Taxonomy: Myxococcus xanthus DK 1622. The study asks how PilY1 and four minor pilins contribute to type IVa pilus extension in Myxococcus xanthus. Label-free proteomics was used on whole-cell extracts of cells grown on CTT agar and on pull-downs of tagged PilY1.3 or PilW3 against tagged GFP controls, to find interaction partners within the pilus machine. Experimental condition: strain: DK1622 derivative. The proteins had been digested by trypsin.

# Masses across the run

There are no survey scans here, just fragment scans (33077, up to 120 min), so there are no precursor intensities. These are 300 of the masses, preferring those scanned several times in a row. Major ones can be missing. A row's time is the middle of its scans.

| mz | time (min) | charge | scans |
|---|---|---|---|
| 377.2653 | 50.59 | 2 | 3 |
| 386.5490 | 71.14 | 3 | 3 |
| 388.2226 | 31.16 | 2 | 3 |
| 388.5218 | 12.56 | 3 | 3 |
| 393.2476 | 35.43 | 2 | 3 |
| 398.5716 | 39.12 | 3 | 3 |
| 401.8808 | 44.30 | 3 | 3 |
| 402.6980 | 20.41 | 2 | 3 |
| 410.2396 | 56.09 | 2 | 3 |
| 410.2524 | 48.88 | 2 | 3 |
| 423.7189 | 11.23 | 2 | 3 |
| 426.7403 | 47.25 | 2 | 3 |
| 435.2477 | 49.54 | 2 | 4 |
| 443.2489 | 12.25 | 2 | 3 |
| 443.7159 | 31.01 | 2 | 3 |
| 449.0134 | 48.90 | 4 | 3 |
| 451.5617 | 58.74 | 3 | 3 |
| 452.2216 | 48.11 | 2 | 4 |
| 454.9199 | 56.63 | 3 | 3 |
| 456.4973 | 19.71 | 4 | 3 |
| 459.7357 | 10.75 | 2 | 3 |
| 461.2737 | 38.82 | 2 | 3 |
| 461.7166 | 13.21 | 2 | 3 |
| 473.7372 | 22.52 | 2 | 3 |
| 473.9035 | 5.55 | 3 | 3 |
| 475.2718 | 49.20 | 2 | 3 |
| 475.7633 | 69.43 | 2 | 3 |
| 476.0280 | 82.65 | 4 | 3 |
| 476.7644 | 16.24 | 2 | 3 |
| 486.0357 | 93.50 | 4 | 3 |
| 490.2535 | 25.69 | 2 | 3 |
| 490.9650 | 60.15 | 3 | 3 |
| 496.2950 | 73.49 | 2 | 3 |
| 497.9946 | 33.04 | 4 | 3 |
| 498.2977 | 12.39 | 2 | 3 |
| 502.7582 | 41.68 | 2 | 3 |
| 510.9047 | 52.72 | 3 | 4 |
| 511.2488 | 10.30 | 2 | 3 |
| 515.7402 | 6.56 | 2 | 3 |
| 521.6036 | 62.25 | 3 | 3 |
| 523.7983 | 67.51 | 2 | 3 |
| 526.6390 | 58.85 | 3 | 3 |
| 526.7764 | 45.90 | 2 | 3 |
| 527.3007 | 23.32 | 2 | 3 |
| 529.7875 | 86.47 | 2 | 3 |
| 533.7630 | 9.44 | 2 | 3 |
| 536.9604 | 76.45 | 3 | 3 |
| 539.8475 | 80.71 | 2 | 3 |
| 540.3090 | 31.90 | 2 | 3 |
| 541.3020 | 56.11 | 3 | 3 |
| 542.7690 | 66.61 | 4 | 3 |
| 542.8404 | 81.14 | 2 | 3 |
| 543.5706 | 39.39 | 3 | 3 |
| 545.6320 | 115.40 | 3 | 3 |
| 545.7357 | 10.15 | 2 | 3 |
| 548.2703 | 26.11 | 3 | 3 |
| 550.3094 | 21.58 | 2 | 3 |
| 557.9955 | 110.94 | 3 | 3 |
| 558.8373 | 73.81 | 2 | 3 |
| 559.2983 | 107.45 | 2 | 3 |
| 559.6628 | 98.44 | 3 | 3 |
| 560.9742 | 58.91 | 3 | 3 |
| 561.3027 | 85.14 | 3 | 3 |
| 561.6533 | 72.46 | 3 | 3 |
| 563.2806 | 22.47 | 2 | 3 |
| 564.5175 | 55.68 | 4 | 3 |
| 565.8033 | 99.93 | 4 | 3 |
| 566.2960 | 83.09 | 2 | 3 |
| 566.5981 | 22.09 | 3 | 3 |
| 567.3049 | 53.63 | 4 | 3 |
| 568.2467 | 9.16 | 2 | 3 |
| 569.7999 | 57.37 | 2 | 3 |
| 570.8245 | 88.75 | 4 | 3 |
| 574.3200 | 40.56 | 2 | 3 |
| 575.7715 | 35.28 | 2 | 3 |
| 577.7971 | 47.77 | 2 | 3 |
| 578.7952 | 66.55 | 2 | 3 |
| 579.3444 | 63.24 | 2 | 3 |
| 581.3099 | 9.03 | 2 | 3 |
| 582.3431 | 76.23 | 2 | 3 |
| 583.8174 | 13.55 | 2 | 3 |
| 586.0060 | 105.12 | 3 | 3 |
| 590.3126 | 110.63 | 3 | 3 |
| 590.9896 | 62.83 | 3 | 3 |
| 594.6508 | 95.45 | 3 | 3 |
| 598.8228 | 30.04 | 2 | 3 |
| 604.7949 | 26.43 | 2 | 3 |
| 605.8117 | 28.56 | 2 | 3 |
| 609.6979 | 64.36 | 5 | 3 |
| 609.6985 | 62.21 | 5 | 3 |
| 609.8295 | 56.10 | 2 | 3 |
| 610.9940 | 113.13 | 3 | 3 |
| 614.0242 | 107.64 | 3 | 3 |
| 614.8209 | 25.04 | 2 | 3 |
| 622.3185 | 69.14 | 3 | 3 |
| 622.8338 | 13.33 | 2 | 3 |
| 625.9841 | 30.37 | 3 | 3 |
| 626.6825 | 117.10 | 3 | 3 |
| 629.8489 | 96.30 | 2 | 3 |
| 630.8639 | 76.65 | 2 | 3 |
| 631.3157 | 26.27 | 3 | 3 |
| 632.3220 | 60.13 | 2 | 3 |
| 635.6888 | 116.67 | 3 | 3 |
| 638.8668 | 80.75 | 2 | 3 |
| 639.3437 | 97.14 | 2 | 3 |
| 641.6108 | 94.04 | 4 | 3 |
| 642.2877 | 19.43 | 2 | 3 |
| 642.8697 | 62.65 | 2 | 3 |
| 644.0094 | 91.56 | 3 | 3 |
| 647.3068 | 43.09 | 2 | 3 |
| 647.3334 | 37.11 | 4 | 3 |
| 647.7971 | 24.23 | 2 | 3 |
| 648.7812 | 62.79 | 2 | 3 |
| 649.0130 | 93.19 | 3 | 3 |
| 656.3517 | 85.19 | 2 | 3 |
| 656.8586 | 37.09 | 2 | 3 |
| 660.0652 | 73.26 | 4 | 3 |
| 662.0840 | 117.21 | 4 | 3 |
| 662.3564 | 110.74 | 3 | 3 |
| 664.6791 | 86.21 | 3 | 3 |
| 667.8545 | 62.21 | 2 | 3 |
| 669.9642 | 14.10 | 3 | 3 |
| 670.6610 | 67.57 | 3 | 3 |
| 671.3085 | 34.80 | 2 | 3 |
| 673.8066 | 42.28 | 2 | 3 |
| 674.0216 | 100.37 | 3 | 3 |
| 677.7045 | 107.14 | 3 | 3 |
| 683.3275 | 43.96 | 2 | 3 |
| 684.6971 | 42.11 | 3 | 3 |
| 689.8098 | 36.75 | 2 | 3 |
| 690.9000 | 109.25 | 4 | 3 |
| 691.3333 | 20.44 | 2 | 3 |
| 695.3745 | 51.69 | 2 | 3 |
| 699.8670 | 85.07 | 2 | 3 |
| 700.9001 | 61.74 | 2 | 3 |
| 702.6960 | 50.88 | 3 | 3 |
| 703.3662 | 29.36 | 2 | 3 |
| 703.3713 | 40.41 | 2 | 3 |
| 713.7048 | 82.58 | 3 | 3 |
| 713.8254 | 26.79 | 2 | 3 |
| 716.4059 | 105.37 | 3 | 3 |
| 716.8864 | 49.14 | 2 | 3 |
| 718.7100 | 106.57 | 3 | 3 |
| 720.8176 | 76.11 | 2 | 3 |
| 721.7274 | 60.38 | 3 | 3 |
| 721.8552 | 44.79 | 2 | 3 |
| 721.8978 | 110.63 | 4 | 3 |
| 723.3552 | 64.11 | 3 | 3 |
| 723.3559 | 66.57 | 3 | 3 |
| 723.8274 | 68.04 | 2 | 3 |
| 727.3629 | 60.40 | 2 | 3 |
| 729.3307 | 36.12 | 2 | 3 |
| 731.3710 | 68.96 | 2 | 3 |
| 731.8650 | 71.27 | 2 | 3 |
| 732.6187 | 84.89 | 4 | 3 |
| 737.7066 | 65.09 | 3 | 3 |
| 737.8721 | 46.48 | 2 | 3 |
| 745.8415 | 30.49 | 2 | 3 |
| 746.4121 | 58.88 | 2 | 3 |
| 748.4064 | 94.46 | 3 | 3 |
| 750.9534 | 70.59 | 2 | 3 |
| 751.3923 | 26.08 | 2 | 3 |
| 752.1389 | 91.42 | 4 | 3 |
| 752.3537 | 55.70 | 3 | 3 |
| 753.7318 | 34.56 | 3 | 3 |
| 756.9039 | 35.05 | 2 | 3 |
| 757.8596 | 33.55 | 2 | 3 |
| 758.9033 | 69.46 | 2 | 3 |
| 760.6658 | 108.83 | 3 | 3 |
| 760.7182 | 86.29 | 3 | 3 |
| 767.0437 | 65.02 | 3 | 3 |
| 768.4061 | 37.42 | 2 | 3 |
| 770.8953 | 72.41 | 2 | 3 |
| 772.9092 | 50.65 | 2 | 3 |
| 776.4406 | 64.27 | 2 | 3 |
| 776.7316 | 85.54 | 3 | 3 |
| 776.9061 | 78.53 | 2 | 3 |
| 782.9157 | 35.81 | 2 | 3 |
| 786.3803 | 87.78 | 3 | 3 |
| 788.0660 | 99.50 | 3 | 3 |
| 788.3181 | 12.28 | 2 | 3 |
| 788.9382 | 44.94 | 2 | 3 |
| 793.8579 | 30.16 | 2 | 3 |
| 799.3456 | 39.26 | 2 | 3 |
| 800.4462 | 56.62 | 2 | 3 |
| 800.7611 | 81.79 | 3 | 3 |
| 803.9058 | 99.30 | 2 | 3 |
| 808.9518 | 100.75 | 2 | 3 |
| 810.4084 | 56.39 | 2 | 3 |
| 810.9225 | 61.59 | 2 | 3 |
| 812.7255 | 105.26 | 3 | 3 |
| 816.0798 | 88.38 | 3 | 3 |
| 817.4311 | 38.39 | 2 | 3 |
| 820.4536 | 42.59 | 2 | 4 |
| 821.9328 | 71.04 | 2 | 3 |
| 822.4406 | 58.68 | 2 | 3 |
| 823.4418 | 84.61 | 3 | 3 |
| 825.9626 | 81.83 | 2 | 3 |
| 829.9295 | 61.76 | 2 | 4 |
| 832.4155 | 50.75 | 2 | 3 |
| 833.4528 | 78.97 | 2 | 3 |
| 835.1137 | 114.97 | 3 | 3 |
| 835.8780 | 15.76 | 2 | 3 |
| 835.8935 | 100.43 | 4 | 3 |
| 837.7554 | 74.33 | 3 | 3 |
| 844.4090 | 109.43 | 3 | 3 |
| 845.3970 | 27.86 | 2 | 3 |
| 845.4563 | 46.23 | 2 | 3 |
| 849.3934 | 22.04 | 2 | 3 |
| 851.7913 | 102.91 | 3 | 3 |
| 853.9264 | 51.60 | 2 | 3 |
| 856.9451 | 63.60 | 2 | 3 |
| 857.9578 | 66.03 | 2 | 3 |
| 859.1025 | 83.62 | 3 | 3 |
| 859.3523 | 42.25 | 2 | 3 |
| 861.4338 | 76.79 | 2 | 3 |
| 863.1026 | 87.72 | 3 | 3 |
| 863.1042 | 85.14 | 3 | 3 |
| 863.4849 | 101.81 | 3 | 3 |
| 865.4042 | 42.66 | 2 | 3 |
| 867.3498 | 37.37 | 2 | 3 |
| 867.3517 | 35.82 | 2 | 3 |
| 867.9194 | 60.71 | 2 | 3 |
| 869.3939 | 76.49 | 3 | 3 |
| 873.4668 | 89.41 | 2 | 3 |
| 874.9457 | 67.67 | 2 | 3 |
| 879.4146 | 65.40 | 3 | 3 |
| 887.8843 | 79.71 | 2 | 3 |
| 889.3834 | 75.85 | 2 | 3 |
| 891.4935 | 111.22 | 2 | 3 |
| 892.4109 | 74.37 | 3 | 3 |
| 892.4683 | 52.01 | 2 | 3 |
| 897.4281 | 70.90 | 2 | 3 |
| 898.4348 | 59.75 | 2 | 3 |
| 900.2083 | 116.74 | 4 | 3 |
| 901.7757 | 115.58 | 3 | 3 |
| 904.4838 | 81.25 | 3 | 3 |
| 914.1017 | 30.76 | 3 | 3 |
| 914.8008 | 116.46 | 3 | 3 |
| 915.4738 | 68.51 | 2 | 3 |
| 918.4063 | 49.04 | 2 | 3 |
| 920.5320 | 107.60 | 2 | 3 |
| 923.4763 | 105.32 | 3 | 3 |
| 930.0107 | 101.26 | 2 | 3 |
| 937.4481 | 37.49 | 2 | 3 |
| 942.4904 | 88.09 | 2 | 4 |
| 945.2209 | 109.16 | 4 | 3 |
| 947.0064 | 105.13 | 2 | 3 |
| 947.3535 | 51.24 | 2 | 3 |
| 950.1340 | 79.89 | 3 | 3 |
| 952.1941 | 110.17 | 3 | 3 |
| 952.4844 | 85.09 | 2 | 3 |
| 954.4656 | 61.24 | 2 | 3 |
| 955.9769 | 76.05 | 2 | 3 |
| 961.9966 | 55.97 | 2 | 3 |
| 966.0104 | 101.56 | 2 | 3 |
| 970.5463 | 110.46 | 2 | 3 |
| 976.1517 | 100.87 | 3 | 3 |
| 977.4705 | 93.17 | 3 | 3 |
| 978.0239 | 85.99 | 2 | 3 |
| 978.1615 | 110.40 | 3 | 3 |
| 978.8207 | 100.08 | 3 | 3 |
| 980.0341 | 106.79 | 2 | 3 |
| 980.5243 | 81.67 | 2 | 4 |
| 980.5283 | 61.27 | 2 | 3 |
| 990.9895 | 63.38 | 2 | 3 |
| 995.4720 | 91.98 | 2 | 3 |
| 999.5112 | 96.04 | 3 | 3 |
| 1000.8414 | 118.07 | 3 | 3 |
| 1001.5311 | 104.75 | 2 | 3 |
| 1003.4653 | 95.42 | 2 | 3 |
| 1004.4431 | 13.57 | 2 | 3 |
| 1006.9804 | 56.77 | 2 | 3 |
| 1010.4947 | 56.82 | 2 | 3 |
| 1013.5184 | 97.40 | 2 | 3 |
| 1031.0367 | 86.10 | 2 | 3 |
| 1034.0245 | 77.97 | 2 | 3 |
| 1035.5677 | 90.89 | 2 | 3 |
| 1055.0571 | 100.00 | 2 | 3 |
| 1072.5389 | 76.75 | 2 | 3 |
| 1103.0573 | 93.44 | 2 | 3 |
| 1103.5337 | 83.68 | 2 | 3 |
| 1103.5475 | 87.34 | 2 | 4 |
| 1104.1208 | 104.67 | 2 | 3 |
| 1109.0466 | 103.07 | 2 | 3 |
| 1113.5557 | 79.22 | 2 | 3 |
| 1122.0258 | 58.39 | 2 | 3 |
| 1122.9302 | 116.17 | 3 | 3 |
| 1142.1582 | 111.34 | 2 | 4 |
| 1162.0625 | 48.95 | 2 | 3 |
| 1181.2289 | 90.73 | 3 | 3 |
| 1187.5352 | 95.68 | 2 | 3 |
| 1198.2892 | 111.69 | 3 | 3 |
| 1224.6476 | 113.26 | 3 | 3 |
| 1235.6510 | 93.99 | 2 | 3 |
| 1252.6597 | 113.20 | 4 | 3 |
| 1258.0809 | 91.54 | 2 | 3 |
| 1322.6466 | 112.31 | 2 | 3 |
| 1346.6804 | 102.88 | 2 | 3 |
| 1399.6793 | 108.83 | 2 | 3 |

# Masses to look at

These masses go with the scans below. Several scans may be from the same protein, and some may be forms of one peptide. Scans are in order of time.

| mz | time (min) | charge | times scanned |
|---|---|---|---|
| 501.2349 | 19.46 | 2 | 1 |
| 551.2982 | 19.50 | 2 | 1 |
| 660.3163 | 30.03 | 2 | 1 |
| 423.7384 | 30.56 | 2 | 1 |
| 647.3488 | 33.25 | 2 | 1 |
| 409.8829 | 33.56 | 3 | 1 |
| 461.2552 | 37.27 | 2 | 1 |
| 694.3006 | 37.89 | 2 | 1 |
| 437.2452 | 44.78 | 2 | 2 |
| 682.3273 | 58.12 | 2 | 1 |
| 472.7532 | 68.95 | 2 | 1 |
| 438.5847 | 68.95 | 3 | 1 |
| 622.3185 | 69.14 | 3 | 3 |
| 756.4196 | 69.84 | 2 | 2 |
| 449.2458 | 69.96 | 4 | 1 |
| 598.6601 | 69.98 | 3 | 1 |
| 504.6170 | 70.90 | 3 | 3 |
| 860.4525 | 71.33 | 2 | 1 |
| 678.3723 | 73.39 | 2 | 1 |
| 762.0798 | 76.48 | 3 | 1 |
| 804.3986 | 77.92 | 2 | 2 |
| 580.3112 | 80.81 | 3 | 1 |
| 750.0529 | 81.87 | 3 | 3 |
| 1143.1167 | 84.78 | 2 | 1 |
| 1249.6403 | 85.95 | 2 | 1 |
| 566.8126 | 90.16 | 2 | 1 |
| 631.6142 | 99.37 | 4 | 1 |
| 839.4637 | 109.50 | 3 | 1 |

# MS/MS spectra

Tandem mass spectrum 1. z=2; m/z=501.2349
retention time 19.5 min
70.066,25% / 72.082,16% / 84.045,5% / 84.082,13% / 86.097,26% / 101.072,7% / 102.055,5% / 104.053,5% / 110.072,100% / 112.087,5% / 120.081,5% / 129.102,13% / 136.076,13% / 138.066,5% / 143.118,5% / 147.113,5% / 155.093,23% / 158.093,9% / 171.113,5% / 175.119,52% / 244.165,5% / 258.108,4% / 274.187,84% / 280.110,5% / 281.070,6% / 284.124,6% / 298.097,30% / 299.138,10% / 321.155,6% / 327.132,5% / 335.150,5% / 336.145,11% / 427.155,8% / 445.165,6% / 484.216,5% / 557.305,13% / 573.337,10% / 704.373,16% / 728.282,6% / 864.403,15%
Peptide call: HC[Carbamidomethyl]FPADVR (confident)
Fragment assignments: 175.12 (y1 +R), 274.19 (y2 +V), 557.31 (y5 +PAD), 704.37 (y6 +F), 864.40 (y7 +C[Carbamidomethyl]), 298.10 (b2 +HC[Carbamidomethyl]), 445.17 (b3 +F), 728.28 (b6 +PAD), 158.09 (y1-NH3), 427.16 (b3-H2O), 284.12 (internal-PAD), 70.07 (P immonium), 72.08 (V immonium), 110.07 (H immonium), 112.09 (R-NH3 immonium), 120.08 (F immonium)

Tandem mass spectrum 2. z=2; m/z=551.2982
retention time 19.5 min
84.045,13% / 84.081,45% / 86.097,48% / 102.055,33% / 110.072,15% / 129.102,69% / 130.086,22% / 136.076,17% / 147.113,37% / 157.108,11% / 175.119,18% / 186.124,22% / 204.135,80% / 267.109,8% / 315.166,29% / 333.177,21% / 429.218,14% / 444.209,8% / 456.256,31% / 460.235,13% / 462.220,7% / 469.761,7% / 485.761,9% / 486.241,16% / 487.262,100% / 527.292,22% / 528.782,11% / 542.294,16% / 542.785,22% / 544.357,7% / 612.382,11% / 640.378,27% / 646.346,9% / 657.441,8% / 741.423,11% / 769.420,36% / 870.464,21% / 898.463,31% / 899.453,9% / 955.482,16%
Peptide call: RLADAIEEGK (confident)
Fragment assignments: 147.11 (y1 +K), 204.14 (y2 +G), 333.18 (y3 +E), 462.22 (y4 +E), 646.35 (y6 +AI), 456.26 (b4), 527.29 (b5 +A), 640.38 (b6 +I), 769.42 (b7 +E), 898.46 (b8 +E), 955.48 (b9 +G), 129.10 (y1-H2O), 130.09 (y1-NH3), 186.12 (y2-H2O), 315.17 (y3-H2O), 444.21 (y4-H2O), 612.38 (a6), 741.42 (a7), 870.46 (a8), 542.29 (precursor-H2O 2+), 542.79 (precursor-NH3 2+), 84.05 (E-H2O immonium), 84.08 (K-NH3 immonium), 86.10 (L/I immonium), 102.06 (E immonium)

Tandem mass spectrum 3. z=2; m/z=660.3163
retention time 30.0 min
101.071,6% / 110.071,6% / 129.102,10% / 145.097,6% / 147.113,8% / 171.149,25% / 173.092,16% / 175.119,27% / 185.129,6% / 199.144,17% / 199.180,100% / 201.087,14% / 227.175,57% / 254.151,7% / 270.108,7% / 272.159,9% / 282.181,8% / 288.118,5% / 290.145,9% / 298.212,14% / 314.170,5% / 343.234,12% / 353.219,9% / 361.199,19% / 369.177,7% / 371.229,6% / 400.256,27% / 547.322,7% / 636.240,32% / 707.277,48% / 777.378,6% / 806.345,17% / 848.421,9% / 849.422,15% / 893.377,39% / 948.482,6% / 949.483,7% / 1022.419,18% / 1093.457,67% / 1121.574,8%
Peptide call: LIAESVAGC[Carbamidomethyl]EDR (confident)
Fragment assignments: 175.12 (y1 +R), 290.15 (y2 +D), 636.24 (y5 +GC[Carbamidomethyl]E), 707.28 (y6 +A), 806.35 (y7 +V), 893.38 (y8 +S), 1022.42 (y9 +E), 1093.46 (y10 +A), 227.18 (b2 +LI), 298.21 (b3 +A), 199.18 (a2), 173.09 (internal-AE-CO), 185.13 (internal-IA), 201.09 (internal-AE), 270.11 (internal-AES-H2O), 288.12 (internal-AES), 314.17 (internal-IAE)

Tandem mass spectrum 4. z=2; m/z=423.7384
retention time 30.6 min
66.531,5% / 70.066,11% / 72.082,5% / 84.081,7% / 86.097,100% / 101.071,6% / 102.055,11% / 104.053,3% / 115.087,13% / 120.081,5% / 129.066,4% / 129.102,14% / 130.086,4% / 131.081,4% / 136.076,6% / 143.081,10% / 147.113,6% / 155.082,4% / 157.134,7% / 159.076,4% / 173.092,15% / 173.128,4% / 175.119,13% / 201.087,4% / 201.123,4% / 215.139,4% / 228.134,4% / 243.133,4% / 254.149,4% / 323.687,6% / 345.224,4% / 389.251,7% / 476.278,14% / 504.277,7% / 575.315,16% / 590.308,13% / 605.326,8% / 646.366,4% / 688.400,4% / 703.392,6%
Peptide call: ASIADITR (confident)
Fragment assignments: 175.12 (y1 +R), 389.25 (y3 +IT), 504.28 (y4 +D), 575.32 (y5 +A), 688.40 (y6 +I), 159.08 (b2 +AS), 254.15 (b3-H2O), 131.08 (a2), 173.13 (internal-SI-CO), 201.12 (internal-SI), 215.14 (internal-IT), 86.10 (L/I immonium)

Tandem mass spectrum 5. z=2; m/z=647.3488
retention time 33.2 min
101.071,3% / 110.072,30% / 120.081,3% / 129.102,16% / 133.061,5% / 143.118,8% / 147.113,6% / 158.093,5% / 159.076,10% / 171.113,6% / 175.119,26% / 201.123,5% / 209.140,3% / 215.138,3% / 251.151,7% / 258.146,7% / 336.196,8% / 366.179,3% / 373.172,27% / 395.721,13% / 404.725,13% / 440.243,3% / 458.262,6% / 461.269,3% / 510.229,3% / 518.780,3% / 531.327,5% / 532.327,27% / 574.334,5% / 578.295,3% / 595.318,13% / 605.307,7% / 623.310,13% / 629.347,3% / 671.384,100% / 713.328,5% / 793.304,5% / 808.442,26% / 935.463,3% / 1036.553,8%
Peptide call: TGVDIHPGATIGR (confident)
Fragment assignments: 175.12 (y1 +R), 574.33 (y6), 671.38 (y7 +P), 336.20 (y7 2+), 808.44 (y8 +H), 404.73 (y8 2+), 461.27 (y9 2+ +I), 1036.55 (y10 +D), 518.78 (y10 2+), 159.08 (b2 +TG), 258.15 (b3 +V), 373.17 (b4 +D), 623.31 (b6 +IH), 158.09 (y1-NH3), 395.72 (y8-H2O 2+), 605.31 (b6-H2O), 595.32 (a6), 143.12 (internal-IG-CO), 171.11 (internal-IG), 215.14 (internal-TI), 251.15 (internal-IH), 366.18 (internal-DIH), 110.07 (H immonium)

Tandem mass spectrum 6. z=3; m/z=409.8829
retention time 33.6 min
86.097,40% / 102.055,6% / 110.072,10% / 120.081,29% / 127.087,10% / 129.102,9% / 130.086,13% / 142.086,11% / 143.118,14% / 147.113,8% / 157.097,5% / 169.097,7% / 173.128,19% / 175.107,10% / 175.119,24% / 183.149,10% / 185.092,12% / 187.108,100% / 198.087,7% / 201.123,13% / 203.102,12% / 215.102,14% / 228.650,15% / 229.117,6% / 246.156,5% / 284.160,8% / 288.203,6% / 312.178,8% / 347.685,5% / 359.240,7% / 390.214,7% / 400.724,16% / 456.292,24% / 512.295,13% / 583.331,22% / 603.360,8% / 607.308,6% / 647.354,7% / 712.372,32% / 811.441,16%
Peptide call: DVTTVEASLHR (confident)
Fragment assignments: 175.12 (y1 +R), 312.18 (y2 +H), 512.30 (y4 +SL), 583.33 (y5 +A), 712.37 (y6 +E), 811.44 (y7 +V), 215.10 (b2 +DV), 347.69 (y6-H2O 2+), 187.11 (a2), 173.13 (internal-VT-CO), 175.11 (internal-TT-CO), 185.09 (internal-TT-H2O), 201.12 (internal-VT), 203.10 (internal-TT), 229.12 (internal-VE), 86.10 (L/I immonium), 102.06 (E immonium), 110.07 (H immonium)

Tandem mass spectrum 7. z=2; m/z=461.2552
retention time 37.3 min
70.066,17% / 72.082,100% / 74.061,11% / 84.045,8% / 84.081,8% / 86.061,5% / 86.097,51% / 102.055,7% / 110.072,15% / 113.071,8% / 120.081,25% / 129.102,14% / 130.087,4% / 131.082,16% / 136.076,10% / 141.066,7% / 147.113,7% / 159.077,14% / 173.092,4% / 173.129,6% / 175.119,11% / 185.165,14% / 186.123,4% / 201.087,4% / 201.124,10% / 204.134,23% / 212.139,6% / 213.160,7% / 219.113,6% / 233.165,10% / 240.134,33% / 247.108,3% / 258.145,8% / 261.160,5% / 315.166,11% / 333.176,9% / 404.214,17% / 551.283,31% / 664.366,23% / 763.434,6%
Peptide call: GTVLFAEGK (confident)
Fragment assignments: 147.11 (y1 +K), 204.13 (y2 +G), 333.18 (y3 +E), 404.21 (y4 +A), 551.28 (y5 +F), 664.37 (y6 +L), 763.43 (y7 +V), 159.08 (b2 +GT), 258.15 (b3 +V), 129.10 (y1-H2O), 130.09 (y1-NH3), 186.12 (y2-H2O), 315.17 (y3-H2O), 141.07 (b2-H2O), 240.13 (b3-H2O), 131.08 (a2), 173.09 (internal-AE-CO), 173.13 (internal-TV-CO), 185.17 (internal-VL-CO), 201.09 (internal-AE), 201.12 (internal-TV), 213.16 (internal-VL), 219.11 (internal-FA), 233.17 (internal-LF-CO), 261.16 (internal-LF), 72.08 (V immonium), 74.06 (T immonium), 84.05 (E-H2O immonium), 84.08 (K-NH3 immonium), 86.10 (L/I immonium), 102.06 (E immonium), 120.08 (F immonium)

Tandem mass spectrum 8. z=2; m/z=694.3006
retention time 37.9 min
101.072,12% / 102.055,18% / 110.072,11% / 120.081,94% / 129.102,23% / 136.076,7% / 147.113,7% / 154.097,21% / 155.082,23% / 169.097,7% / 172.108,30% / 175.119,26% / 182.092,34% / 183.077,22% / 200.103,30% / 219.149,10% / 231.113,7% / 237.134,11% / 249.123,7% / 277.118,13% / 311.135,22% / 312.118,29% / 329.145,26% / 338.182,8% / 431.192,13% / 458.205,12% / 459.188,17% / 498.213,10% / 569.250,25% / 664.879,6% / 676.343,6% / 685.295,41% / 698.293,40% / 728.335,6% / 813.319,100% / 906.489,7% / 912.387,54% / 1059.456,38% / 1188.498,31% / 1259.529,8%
Peptide call: QAEFVDEAC[Carbamidomethyl]YR (confident)
Fragment assignments: 175.12 (y1 +R), 338.18 (y2 +Y), 498.21 (y3 +C[Carbamidomethyl]), 569.25 (y4 +A), 698.29 (y5 +E), 813.32 (y6 +D), 912.39 (y7 +V), 1059.46 (y8 +F), 1188.50 (y9 +E), 1259.53 (y10 +A), 200.10 (b2 +QA), 329.15 (b3 +E), 182.09 (b2-H2O), 183.08 (b2-NH3), 311.14 (b3-H2O), 312.12 (b3-NH3), 458.21 (b4-H2O), 459.19 (b4-NH3), 101.07 (a1), 172.11 (a2), 685.30 (precursor-H2O 2+), 249.12 (internal-EF-CO), 277.12 (internal-EF), 102.06 (E immonium), 120.08 (F immonium), 136.08 (Y immonium)

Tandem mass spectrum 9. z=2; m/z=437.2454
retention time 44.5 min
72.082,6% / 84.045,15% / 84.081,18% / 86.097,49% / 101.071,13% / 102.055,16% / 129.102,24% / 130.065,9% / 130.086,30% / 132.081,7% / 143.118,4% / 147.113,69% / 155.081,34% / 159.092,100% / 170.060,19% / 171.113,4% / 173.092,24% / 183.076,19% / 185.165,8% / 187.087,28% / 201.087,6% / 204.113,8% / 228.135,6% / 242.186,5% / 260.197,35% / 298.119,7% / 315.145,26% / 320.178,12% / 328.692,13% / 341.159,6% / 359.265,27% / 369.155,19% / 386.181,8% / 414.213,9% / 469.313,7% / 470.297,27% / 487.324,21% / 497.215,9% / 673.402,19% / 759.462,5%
Peptide call: EAWQVLK (confident)
Fragment assignments: 147.11 (y1 +K), 260.20 (y2 +L), 359.27 (y3 +V), 487.32 (y4 +Q), 673.40 (y5 +W), 201.09 (b2 +EA), 129.10 (y1-H2O), 130.09 (y1-NH3), 242.19 (y2-H2O), 469.31 (y4-H2O), 470.30 (y4-NH3), 328.69 (y5-NH3 2+), 183.08 (b2-H2O), 369.16 (b3-H2O), 497.22 (b4-H2O), 102.06 (a1), 173.09 (a2), 228.14 (internal-QV), 315.15 (internal-WQ), 386.18 (internal-AWQ), 414.21 (internal-WQV), 72.08 (V immonium), 84.05 (E-H2O immonium), 84.08 (K-NH3 immonium), 86.10 (L/I immonium), 101.07 (Q immonium), 159.09 (W immonium)

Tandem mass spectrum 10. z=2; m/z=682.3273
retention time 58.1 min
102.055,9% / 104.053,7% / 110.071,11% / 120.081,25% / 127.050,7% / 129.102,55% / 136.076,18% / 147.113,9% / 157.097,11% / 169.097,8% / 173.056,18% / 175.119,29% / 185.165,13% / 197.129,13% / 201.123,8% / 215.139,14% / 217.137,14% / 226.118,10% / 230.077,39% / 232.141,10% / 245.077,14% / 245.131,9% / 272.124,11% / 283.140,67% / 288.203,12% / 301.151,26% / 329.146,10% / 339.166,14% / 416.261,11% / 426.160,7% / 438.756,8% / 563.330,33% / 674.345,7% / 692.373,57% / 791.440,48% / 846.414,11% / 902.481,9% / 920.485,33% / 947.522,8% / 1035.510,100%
Peptide call: GDGVDEVEFQLR (confident)
Fragment assignments: 175.12 (y1 +R), 288.20 (y2 +L), 416.26 (y3 +Q), 563.33 (y4 +F), 692.37 (y5 +E), 791.44 (y6 +V), 920.49 (y7 +E), 1035.51 (y8 +D), 173.06 (b2 +GD), 230.08 (b3 +G), 329.15 (b4 +V), 902.48 (y7-H2O), 426.16 (b5-H2O), 301.15 (a4), 129.10 (internal-GV-CO), 157.10 (internal-GV), 245.08 (internal-DE), 272.12 (internal-DGV), 102.06 (E immonium), 120.08 (F immonium)

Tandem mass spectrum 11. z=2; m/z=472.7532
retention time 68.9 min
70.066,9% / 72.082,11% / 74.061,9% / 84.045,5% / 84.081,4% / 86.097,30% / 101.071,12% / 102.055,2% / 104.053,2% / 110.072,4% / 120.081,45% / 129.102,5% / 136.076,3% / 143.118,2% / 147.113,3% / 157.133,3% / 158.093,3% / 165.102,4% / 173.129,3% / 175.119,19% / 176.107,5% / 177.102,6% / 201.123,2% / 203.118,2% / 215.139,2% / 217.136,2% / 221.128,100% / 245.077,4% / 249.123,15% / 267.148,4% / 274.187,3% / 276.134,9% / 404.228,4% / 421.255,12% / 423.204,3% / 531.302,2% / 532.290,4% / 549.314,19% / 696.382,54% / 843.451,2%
Peptide call: TFFQFVR (confident)
Fragment assignments: 175.12 (y1 +R), 274.19 (y2 +V), 421.26 (y3 +F), 549.31 (y4 +Q), 696.38 (y5 +F), 843.45 (y6 +F), 249.12 (b2 +TF), 158.09 (y1-NH3), 404.23 (y3-NH3), 531.30 (y4-H2O), 532.29 (y4-NH3), 74.06 (a1), 221.13 (a2), 276.13 (internal-FQ), 423.20 (internal-FFQ), 72.08 (V immonium), 84.05 (Q-NH3 immonium), 101.07 (Q immonium), 120.08 (F immonium)

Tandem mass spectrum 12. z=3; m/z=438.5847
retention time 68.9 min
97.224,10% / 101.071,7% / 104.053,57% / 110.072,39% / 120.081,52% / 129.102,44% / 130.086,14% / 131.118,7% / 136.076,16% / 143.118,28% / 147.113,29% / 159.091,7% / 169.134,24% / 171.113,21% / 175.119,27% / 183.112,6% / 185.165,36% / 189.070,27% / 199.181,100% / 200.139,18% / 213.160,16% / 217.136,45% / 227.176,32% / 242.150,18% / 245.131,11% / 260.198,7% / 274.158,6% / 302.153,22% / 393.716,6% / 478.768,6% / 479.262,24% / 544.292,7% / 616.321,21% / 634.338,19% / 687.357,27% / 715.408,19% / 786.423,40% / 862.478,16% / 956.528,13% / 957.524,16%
Peptide call: LLMGIVAHFGQK (confident)
Fragment assignments: 147.11 (y1 +K), 479.26 (y4 +FGQ), 616.32 (y5 +H), 687.36 (y6 +A), 786.42 (y7 +V), 393.72 (y7 2+), 956.53 (y9 +GI), 478.77 (y9 2+), 544.29 (y10 2+ +M), 227.18 (b2 +LL), 129.10 (y1-H2O), 130.09 (y1-NH3), 199.18 (a2), 143.12 (internal-GI-CO), 171.11 (internal-GI), 185.17 (internal-IV-CO), 189.07 (internal-MG), 213.16 (internal-IV), 217.14 (internal-LM-CO), 245.13 (internal-LM), 302.15 (internal-LMG), 101.07 (Q immonium), 104.05 (M immonium), 110.07 (H immonium), 120.08 (F immonium), 957.52 (y9 13C)

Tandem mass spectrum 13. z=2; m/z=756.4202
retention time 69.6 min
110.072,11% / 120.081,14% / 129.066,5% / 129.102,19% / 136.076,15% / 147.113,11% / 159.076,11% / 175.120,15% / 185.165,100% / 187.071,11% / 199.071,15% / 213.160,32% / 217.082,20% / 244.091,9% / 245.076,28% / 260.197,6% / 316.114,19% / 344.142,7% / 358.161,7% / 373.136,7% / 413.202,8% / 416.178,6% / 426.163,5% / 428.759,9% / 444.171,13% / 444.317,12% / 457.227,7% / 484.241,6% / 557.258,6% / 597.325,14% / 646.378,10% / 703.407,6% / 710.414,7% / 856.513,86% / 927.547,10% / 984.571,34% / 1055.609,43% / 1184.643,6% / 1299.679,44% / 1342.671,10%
Peptide call: LVDEAGAPLSDALLK (confident)
Fragment assignments: 147.11 (y1 +K), 260.20 (y2 +L), 444.32 (y4 +AL), 646.38 (y6 +SD), 856.51 (y8 +PL), 428.76 (y8 2+), 927.55 (y9 +A), 984.57 (y10 +G), 1055.61 (y11 +A), 1184.64 (y12 +E), 1299.68 (y13 +D), 213.16 (b2 +LV), 457.23 (b4 +DE), 129.10 (y1-H2O), 185.17 (a2), 129.07 (internal-AG), 159.08 (internal-DA-CO), 187.07 (internal-DA), 217.08 (internal-DE-CO), 245.08 (internal-DE), 316.11 (internal-DEA), 344.14 (internal-VDE), 373.14 (internal-DEAG), 413.20 (internal-PLSD), 484.24 (internal-PLSDA), 597.33 (internal-PLSDAL)

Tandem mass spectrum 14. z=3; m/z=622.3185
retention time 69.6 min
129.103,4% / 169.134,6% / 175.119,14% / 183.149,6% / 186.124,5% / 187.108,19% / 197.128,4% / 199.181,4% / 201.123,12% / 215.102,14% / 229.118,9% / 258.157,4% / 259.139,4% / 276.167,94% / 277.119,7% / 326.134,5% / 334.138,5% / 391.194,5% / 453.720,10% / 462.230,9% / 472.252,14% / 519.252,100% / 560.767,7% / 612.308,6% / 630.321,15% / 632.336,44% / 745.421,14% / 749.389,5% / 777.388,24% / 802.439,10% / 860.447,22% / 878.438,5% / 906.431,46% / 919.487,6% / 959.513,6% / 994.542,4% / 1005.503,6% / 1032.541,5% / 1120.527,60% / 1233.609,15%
Peptide call: TRVDGTFEVDLLGADTR (confident)
Fragment assignments: 175.12 (y1 +R), 276.17 (y2 +T), 391.19 (y3 +D), 462.23 (y4 +A), 519.25 (y5 +G), 632.34 (y6 +L), 745.42 (y7 +L), 860.45 (y8 +D), 959.51 (y9 +V), 258.16 (b2 +TR), 472.25 (b4 +VD), 630.32 (b6 +GT), 777.39 (b7 +F), 906.43 (b8 +E), 453.72 (b8 2+), 1005.50 (b9 +V), 1120.53 (b10 +D), 560.77 (b10 2+), 1233.61 (b11 +L), 259.14 (y2-NH3), 612.31 (b6-H2O), 749.39 (a7), 878.44 (a8), 187.11 (internal-VD-CO), 201.12 (internal-EV-CO), 215.10 (internal-VD), 229.12 (internal-EV), 277.12 (internal-FE)

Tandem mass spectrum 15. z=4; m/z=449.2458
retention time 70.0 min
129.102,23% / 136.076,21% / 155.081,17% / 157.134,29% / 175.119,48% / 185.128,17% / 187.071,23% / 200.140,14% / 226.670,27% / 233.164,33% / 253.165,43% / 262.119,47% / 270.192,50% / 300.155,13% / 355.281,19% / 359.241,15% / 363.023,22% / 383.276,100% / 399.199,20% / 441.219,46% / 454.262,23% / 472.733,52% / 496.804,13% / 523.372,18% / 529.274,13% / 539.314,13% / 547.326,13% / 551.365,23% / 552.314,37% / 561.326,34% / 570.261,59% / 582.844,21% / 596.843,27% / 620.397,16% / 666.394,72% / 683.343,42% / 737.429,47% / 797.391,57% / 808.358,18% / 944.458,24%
Peptide call: LRIPADALFNIEHER (confident)
Fragment assignments: 175.12 (y1 +R), 441.22 (y3 +HE), 570.26 (y4 +E), 683.34 (y5 +I), 797.39 (y6 +N), 399.20 (y6 2+), 944.46 (y7 +F), 472.73 (y7 2+), 529.27 (y8 2+ +L), 270.19 (b2 +LR), 383.28 (b3 +I), 551.37 (b5 +PA), 666.39 (b6 +D), 737.43 (b7 +A), 253.17 (b2-NH3), 355.28 (a3), 523.37 (a5), 157.13 (internal-AL-CO), 185.13 (internal-AL), 187.07 (internal-AD), 262.12 (internal-FN), 300.16 (internal-DAL)

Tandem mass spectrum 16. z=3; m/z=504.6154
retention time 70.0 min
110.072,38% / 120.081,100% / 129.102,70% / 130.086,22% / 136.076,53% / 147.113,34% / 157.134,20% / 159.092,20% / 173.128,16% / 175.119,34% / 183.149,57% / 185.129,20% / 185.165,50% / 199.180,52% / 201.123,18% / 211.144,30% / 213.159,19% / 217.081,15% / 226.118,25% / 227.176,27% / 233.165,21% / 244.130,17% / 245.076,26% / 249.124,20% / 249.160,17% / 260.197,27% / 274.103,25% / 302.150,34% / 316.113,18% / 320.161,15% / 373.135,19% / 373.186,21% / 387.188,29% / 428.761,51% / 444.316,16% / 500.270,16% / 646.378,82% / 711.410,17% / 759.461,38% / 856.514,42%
Same neutral mass as scan 13, in a different charge state and at about the same time. Recurring here: scan 13's b2, y1, y2, y4, y6, y8 and y8 2+.
Peptide call: LVDEAGAPLSDALLK (confident)
Fragment assignments: 147.11 (y1 +K), 260.20 (y2 +L), 444.32 (y4 +AL), 646.38 (y6 +SD), 759.46 (y7 +L), 856.51 (y8 +P), 428.76 (y8 2+), 213.16 (b2 +LV), 129.10 (y1-H2O), 130.09 (y1-NH3), 185.17 (a2), 226.12 (internal-GAP), 274.10 (internal-SDA), 316.11 (internal-DEA), 373.14 (internal-DEAG), 387.19 (internal-LSDA)

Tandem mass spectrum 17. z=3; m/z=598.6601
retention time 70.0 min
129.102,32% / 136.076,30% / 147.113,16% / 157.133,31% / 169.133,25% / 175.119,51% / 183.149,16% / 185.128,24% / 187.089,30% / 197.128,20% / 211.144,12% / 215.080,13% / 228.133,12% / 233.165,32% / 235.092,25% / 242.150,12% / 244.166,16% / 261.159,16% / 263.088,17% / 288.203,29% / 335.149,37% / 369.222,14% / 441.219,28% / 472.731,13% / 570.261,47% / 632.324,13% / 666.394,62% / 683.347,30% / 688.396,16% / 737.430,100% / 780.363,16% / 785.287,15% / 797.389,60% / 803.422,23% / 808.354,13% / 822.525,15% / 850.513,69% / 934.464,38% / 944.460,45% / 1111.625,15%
Same neutral mass as scan 15, in a different charge state and at about the same time. Shared peaks include that scan's b7, y1, y3, y4, y5, y6, y7 and y7 2+.
Peptide call: LRIPADALFNIEHER (confident)
Fragment assignments: 175.12 (y1 +R), 441.22 (y3 +HE), 570.26 (y4 +E), 683.35 (y5 +I), 797.39 (y6 +N), 944.46 (y7 +F), 472.73 (y7 2+), 666.39 (b6), 737.43 (b7 +A), 369.22 (b7 2+), 850.51 (b8 +L), 1111.63 (b10 +FN), 780.36 (y6-NH3), 822.53 (a8), 157.13 (internal-AL-CO), 183.15 (internal-IP-CO), 185.13 (internal-AL), 211.14 (internal-IP), 228.13 (internal-NI), 233.17 (internal-LF-CO), 261.16 (internal-LF)

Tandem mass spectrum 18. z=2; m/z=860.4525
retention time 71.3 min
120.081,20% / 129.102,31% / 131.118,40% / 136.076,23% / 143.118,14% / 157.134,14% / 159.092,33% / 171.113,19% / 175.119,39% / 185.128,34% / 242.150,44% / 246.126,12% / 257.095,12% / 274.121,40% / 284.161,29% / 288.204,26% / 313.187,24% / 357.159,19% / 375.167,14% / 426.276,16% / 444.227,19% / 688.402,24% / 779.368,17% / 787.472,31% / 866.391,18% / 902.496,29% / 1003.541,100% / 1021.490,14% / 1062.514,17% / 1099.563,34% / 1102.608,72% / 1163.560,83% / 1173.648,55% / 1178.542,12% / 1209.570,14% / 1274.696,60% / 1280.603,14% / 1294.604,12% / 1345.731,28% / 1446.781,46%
Peptide call: LC[Carbamidomethyl]TATAVTDVSALEIR (confident)
Fragment assignments: 175.12 (y1 +R), 288.20 (y2 +I), 688.40 (y6), 787.47 (y7 +V), 902.50 (y8 +D), 1003.54 (y9 +T), 1102.61 (y10 +V), 1173.65 (y11 +A), 1274.70 (y12 +T), 1345.73 (y13 +A), 1446.78 (y14 +T), 274.12 (b2 +LC[Carbamidomethyl]), 375.17 (b3 +T), 357.16 (b3-H2O), 246.13 (a2), 143.12 (internal-AV-CO), 157.13 (internal-AL-CO), 171.11 (internal-AV), 185.13 (internal-AL)

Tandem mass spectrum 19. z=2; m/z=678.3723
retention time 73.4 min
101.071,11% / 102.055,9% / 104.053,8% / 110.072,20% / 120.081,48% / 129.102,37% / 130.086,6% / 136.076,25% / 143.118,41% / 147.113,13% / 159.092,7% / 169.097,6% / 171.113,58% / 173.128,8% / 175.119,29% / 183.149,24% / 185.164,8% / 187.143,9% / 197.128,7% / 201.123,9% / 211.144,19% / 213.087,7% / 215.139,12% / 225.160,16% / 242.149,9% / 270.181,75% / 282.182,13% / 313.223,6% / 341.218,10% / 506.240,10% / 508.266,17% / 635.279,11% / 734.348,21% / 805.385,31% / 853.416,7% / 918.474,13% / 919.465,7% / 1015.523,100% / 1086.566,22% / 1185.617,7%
Peptide call: VAVAEGAGAPALMAK (fairly confident)
Fragment assignments: 147.11 (y1 +K), 1015.52 (y11), 508.27 (y11 2+), 1086.57 (y12 +A), 171.11 (b2 +VA), 270.18 (b3 +V), 341.22 (b4 +A), 129.10 (y1-H2O), 130.09 (y1-NH3), 201.12 (y2-NH3), 143.12 (a2), 313.22 (a4), 169.10 (internal-AP), 242.15 (internal-AVA), 282.18 (internal-PAL), 102.06 (E immonium), 104.05 (M immonium)

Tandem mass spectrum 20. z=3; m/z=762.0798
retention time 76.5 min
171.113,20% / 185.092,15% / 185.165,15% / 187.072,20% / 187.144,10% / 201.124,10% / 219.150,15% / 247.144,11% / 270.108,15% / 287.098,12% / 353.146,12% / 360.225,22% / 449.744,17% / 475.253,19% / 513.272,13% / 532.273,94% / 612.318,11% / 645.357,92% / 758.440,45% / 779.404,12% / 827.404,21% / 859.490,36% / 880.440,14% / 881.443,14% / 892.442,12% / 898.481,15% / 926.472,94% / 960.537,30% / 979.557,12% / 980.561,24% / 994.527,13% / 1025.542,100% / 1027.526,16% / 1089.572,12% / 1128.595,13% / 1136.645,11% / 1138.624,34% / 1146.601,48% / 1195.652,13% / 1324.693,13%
Peptide call: FVIDHGTGVVIGETTLIGDNVK (confident)
Fragment assignments: 532.27 (y5), 645.36 (y6 +I), 758.44 (y7 +L), 859.49 (y8 +T), 960.54 (y9 +T), 1089.57 (y10 +E), 1146.60 (y11 +G), 247.14 (b2 +FV), 360.23 (b3 +I), 475.25 (b4 +D), 612.32 (b5 +H), 827.40 (b8 +GTG), 926.47 (b9 +V), 1025.54 (b10 +V), 513.27 (b10 2+), 1138.62 (b11 +I), 1195.65 (b12 +G), 1324.69 (b13 +E), 1128.60 (y11-H2O), 219.15 (a2), 898.48 (a9), 171.11 (internal-IG), 187.07 (internal-GE), 287.10 (internal-GDN)

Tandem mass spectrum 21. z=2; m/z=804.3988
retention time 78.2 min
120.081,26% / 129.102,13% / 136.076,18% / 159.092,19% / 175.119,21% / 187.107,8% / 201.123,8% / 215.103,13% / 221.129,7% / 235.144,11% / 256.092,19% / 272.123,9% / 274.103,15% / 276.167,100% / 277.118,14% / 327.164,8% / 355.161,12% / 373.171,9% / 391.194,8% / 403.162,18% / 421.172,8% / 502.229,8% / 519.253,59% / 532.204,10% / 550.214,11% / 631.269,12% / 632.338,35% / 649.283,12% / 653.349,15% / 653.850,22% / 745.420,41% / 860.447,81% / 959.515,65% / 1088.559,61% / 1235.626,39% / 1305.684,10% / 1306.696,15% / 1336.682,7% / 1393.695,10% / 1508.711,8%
Against scan 14, the neutral mass is about 257.15 Da lighter. Shared peaks include that scan's y1, y2, y3, y5, y6, y7, y8 and y9. Moved by the same mass: that scan's b4 to 215.10 (b2 here), b6 to 373.17 (b4 here), b8 to 649.28 (b6 here).
Peptide call: VDGTFEVDLLGADTR (confident)
Fragment assignments: 175.12 (y1 +R), 276.17 (y2 +T), 391.19 (y3 +D), 519.25 (y5 +GA), 632.34 (y6 +L), 745.42 (y7 +L), 860.45 (y8 +D), 959.52 (y9 +V), 1088.56 (y10 +E), 1235.63 (y11 +F), 1336.68 (y12 +T), 1393.70 (y13 +G), 1508.71 (y14 +D), 215.10 (b2 +VD), 272.12 (b3 +G), 373.17 (b4 +T), 649.28 (b6 +FE), 355.16 (b4-H2O), 502.23 (b5-H2O), 631.27 (b6-H2O), 187.11 (a2), 256.09 (internal-DGT-H2O), 274.10 (internal-DGT), 277.12 (internal-FE), 421.17 (internal-DGTF), 120.08 (F immonium)

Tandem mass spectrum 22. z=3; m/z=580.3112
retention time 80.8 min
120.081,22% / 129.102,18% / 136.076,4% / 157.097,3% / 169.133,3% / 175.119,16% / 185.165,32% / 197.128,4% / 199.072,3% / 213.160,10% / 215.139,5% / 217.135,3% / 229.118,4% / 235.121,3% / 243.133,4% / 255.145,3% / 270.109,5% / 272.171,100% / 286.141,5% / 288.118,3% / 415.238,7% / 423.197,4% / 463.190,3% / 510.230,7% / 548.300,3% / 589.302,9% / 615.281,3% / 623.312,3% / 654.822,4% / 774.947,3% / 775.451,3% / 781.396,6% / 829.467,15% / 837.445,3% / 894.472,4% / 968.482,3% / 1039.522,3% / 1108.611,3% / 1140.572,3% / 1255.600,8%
Peptide call: VLDTAMTLISHGLDPR (fairly confident)
Fragment assignments: 175.12 (y1 +R), 272.17 (y2 +P), 781.40 (y7), 894.47 (y8 +I), 1108.61 (y10 +TL), 213.16 (b2 +VL), 255.15 (y2-NH3), 185.17 (a2), 197.13 (internal-TL-H2O), 215.14 (internal-TL), 229.12 (internal-LD), 270.11 (internal-DTA-H2O), 286.14 (internal-GLD), 288.12 (internal-DTA), 423.20 (internal-HGLD)

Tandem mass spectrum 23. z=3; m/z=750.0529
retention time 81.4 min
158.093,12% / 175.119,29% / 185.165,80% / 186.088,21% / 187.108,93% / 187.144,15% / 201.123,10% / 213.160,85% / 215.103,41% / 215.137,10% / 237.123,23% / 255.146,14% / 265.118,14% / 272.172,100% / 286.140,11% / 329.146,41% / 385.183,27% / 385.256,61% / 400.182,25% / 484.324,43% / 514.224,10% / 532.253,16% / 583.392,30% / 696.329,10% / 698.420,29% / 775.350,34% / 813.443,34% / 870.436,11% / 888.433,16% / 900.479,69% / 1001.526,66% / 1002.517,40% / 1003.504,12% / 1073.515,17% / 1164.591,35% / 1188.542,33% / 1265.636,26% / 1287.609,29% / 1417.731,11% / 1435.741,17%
Peptide call: DVNAGGVTVGLTYTSDDVVLPR (confident)
Fragment assignments: 175.12 (y1 +R), 272.17 (y2 +P), 385.26 (y3 +L), 484.32 (y4 +V), 583.39 (y5 +V), 698.42 (y6 +D), 813.44 (y7 +D), 900.48 (y8 +S), 1001.53 (y9 +T), 1164.59 (y10 +Y), 1265.64 (y11 +T), 1435.74 (y13 +GL), 215.10 (b2 +DV), 329.15 (b3 +N), 400.18 (b4 +A), 514.22 (b6 +GG), 870.44 (b10), 158.09 (y1-NH3), 255.15 (y2-NH3), 1417.73 (y13-H2O), 696.33 (b8-H2O), 187.11 (a2), 185.17 (internal-VL-CO), 186.09 (internal-NA), 187.14 (internal-LT-CO), 201.12 (internal-VT), 213.16 (internal-VL), 215.14 (internal-LT), 237.12 (internal-TY-CO), 265.12 (internal-TY)

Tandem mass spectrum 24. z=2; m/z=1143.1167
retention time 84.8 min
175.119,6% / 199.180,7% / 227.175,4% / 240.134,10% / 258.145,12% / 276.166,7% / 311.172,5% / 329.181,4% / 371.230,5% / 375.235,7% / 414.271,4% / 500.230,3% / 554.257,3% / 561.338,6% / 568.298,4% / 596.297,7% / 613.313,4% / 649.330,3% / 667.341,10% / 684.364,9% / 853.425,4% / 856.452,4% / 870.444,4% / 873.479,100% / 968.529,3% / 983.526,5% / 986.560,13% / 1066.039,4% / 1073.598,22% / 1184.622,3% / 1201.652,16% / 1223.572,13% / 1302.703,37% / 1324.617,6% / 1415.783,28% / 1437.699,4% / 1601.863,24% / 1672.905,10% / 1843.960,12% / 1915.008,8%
Peptide call: GSIIAGNAWLTQSIPSQSVVTR (confident)
Fragment assignments: 175.12 (y1 +R), 276.17 (y2 +T), 375.24 (y3 +V), 561.34 (y5 +SV), 873.48 (y8 +PSQ), 986.56 (y9 +I), 1073.60 (y10 +S), 1201.65 (y11 +Q), 1302.70 (y12 +T), 1415.78 (y13 +L), 1601.86 (y14 +W), 1672.91 (y15 +A), 1843.96 (y17 +GN), 1915.01 (y18 +A), 258.15 (b3 +GSI), 371.23 (b4 +I), 684.36 (b8), 870.44 (b9 +W), 983.53 (b10 +L), 856.45 (y8-NH3), 1184.62 (y11-NH3), 240.13 (b3-H2O), 596.30 (b7-NH3), 667.34 (b8-NH3), 853.43 (b9-NH3), 199.18 (internal-II-CO), 227.18 (internal-II), 311.17 (internal-QSI-H2O), 329.18 (internal-QSI)

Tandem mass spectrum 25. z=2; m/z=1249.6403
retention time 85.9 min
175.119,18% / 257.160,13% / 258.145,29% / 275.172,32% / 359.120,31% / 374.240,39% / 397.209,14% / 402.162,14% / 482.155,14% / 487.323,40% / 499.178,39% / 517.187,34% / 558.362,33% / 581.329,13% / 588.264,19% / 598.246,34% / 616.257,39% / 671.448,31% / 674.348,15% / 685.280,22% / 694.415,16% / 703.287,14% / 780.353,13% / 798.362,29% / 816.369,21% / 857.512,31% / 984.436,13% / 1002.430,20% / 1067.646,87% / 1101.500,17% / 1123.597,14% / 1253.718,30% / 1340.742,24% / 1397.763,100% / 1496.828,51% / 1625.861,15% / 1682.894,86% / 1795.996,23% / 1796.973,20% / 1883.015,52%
Peptide call: SAGGEDVSLGEVGSGEPLGELALVQK (confident)
Fragment assignments: 275.17 (y2 +QK), 374.24 (y3 +V), 487.32 (y4 +L), 558.36 (y5 +A), 671.45 (y6 +L), 857.51 (y8 +GE), 1067.65 (y10 +PL), 1253.72 (y12 +GE), 1340.74 (y13 +S), 1397.76 (y14 +G), 1496.83 (y15 +V), 1625.86 (y16 +E), 1682.89 (y17 +G), 1796.00 (y18 +L), 1883.02 (y19 +S), 402.16 (b5), 517.19 (b6 +D), 616.26 (b7 +V), 703.29 (b8 +S), 816.37 (b9 +L), 1002.43 (b11 +GE), 1101.50 (b12 +V), 257.16 (y2-H2O), 258.15 (y2-NH3), 499.18 (b6-H2O), 598.25 (b7-H2O), 685.28 (b8-H2O), 798.36 (b9-H2O), 984.44 (b11-H2O), 588.26 (a7), 359.12 (internal-GGED), 397.21 (internal-GEPL), 581.33 (internal-PLGELA)

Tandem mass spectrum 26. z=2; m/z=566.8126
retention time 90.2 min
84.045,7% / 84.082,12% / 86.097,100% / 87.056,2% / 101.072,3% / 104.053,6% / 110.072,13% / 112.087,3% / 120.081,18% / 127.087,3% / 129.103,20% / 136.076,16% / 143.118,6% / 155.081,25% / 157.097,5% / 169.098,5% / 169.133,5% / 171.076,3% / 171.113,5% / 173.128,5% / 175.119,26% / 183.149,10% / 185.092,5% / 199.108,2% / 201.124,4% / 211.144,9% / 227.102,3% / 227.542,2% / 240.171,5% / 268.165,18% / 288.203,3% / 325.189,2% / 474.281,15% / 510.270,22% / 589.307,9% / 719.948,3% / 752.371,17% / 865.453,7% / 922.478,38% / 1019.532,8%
Peptide call: LPGLYDWLR (confident)
Fragment assignments: 175.12 (y1 +R), 288.20 (y2 +L), 474.28 (y3 +W), 589.31 (y4 +D), 752.37 (y5 +Y), 865.45 (y6 +L), 922.48 (y7 +G), 1019.53 (y8 +P), 510.27 (y8 2+), 211.14 (b2 +LP), 268.17 (b3 +G), 183.15 (a2), 240.17 (a3), 127.09 (internal-PG-CO), 143.12 (internal-GL-CO), 155.08 (internal-PG), 171.11 (internal-GL), 86.10 (L/I immonium), 112.09 (R-NH3 immonium), 136.08 (Y immonium)

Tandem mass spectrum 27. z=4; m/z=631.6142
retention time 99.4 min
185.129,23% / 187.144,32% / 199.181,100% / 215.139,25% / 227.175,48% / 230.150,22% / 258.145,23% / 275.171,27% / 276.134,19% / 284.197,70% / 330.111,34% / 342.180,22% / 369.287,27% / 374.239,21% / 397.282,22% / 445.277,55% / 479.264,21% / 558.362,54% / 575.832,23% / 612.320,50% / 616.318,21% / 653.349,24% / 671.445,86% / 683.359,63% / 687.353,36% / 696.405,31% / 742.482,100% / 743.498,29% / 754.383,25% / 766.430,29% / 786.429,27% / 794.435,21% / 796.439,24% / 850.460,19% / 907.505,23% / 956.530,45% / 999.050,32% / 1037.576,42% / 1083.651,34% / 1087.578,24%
Compared with scan 12, this peptide measures about 1209.70 Da heavier. Shared peaks include that scan's b2, y4, y5, y6, y7 and y9.
Peptide call: LLATKPQAC[Carbamidomethyl]VKLLMGIVAHFGQK (fairly confident)
Fragment assignments: 275.17 (y2 +QK), 479.26 (y4 +FG), 616.32 (y5 +H), 687.35 (y6 +A), 786.43 (y7 +V), 956.53 (y9 +GI), 1087.58 (y10 +M), 999.05 (y18 2+), 766.43 (y21 3+ +ATK), 227.18 (b2 +LL), 258.15 (y2-NH3), 199.18 (a2)
Likely co-fragmented peptide: IGLIGGGQIGGNLALLAVQK [z=3] - 284.20 (b3), 374.24 (y3), 397.28 (b4), 445.28 (y4), 558.36 (y5), 671.45 (y6), 696.41 (b8), 742.48 (y7), 1037.58 (b12), 1083.65 (y11)

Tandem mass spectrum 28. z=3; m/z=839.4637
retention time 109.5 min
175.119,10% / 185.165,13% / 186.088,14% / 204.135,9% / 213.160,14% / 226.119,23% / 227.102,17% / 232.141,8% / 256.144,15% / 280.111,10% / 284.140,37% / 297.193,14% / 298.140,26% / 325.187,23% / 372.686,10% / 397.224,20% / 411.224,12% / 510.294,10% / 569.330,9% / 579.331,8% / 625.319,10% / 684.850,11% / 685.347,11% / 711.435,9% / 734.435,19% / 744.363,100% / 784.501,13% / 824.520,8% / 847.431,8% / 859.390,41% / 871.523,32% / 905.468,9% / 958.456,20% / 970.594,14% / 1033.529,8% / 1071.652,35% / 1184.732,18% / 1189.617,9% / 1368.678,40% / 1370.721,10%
Peptide call: GQLSLVLLPGAVPEALVDPSQAEGR (fairly confident)
Fragment assignments: 175.12 (y1 +R), 232.14 (y2 +G), 744.36 (y7), 372.69 (y7 2+), 859.39 (y8 +D), 958.46 (y9 +V), 1368.68 (y13), 186.09 (b2 +GQ), 711.44 (b7), 824.52 (b8 +L), 226.12 (internal-PGA), 298.14 (internal-PEA), 325.19 (internal-PGAV), 411.22 (internal-PEAL), 510.29 (internal-PEALV), 625.32 (internal-PEALVD)

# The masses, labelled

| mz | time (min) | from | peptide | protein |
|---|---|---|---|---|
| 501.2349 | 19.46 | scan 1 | HC[Carbamidomethyl]FPADVR | Serine O-acetyltransferase (Q1DBZ9) |
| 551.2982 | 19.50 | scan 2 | RLADAIEEGK | Amphi-Trp domain-containing protein (Q1D8S0) |
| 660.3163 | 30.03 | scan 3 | LIAESVAGC[Carbamidomethyl]EDR | Transcriptional regulator, TetR family (Q1DFS7) |
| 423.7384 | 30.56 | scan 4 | ASIADITR | Transcriptional regulator, TetR family (Q1DFS7) |
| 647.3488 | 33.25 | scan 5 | TGVDIHPGATIGR | Serine O-acetyltransferase (Q1DBZ9) |
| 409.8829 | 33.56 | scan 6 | DVTTVEASLHR | Serine O-acetyltransferase (Q1DBZ9) |
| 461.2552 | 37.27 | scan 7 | GTVLFAEGK | Cyclic nucleotide-binding domain protein (Q1D5V9) |
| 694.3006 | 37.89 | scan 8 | QAEFVDEAC[Carbamidomethyl]YR | Transcriptional regulator, TetR family (Q1DFS7) |
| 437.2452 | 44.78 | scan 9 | EAWQVLK | Lipoprotein (Q1D1M5) |
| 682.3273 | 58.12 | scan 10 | GDGVDEVEFQLR | Amphi-Trp domain-containing protein (Q1D8S0) |
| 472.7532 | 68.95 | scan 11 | TFFQFVR | Transcriptional regulator, TetR family (Q1DFS7) |
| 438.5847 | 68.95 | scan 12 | LLMGIVAHFGQK | Cyclic nucleotide-binding domain protein (Q1D5V9) |
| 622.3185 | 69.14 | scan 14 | TRVDGTFEVDLLGADTR | Lipoprotein (Q1D1M5) |
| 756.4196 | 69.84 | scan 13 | LVDEAGAPLSDALLK | Lipoprotein (Q1D1M5) |
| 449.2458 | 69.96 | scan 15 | LRIPADALFNIEHER | Amphi-Trp domain-containing protein (Q1D8S0) |
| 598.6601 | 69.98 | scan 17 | LRIPADALFNIEHER | Amphi-Trp domain-containing protein (Q1D8S0) |
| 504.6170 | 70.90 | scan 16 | LVDEAGAPLSDALLK | Lipoprotein (Q1D1M5) |
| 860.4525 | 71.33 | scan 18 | LC[Carbamidomethyl]TATAVTDVSALEIR | Cyclic nucleotide-binding domain protein (Q1D5V9) |
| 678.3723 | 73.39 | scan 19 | VAVAEGAGAPALMAK | ABC transporter, permease protein, ABC-2 family (Q1DBX3) |
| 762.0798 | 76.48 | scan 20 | FVIDHGTGVVIGETTLIGDNVK | Serine O-acetyltransferase (Q1DBZ9) |
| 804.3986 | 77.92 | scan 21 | VDGTFEVDLLGADTR | Lipoprotein (Q1D1M5) |
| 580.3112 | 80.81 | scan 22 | VLDTAMTLISHGLDPR | Transcriptional regulator, TetR family (Q1DFS7) |
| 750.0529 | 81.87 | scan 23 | DVNAGGVTVGLTYTSDDVVLPR | Lipoprotein (Q1D1M5) |
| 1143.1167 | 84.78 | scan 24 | GSIIAGNAWLTQSIPSQSVVTR | Serine O-acetyltransferase (Q1DBZ9) |
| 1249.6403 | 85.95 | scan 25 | SAGGEDVSLGEVGSGEPLGELALVQK | Cyclic nucleotide-binding domain protein (Q1D5V9) |
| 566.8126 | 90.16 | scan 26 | LPGLYDWLR | Serine O-acetyltransferase (Q1DBZ9) |
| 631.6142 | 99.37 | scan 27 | LLATKPQAC[Carbamidomethyl]VKLLMGIVAHFGQK | Cyclic nucleotide-binding domain protein (Q1D5V9) |
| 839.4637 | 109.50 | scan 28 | GQLSLVLLPGAVPEALVDPSQAEGR | ABC transporter, permease protein, ABC-2 family (Q1DBX3) |

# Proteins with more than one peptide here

- Scans 1, 5, 6, 20, 24 and 26: 6 peptides of Serine O-acetyltransferase (MXAN_1572, Q1DBZ9). These scans cover residues 19-26, 58-68, 92-100, 158-170, 172-193 and 240-261 of its 281 residues.
- Scans 2, 10, 15 and 17: 3 peptides of Amphi-Trp domain-containing protein (MXAN_2736, Q1D8S0). These scans cover residues 28-37 and 48-74 of its 78 residues.
- Scans 3, 4, 8, 11 and 22: 5 peptides of Transcriptional regulator, TetR family (MXAN_0214, Q1DFS7). These scans cover residues 41-48, 82-93, 103-109, 120-130 and 188-203 of its 247 residues.
- Scans 7, 12, 18, 25 and 27: 5 peptides of Cyclic nucleotide-binding domain protein (MXAN_3782, Q1D5V9). These scans cover residues 38-46, 65-90, 94-109 and 116-138 of its 156 residues.
- Scans 9, 13, 14, 16, 21 and 23: 5 peptides of Lipoprotein (MXAN_5297, Q1D1M5). These scans cover residues 22-36, 59-75, 157-163 and 190-211 of its 343 residues.
- Scans 19 and 28: 2 peptides of ABC transporter, permease protein, ABC-2 family (MXAN_1598, Q1DBX3). These scans cover residues 50-64 and 88-112 of its 341 residues.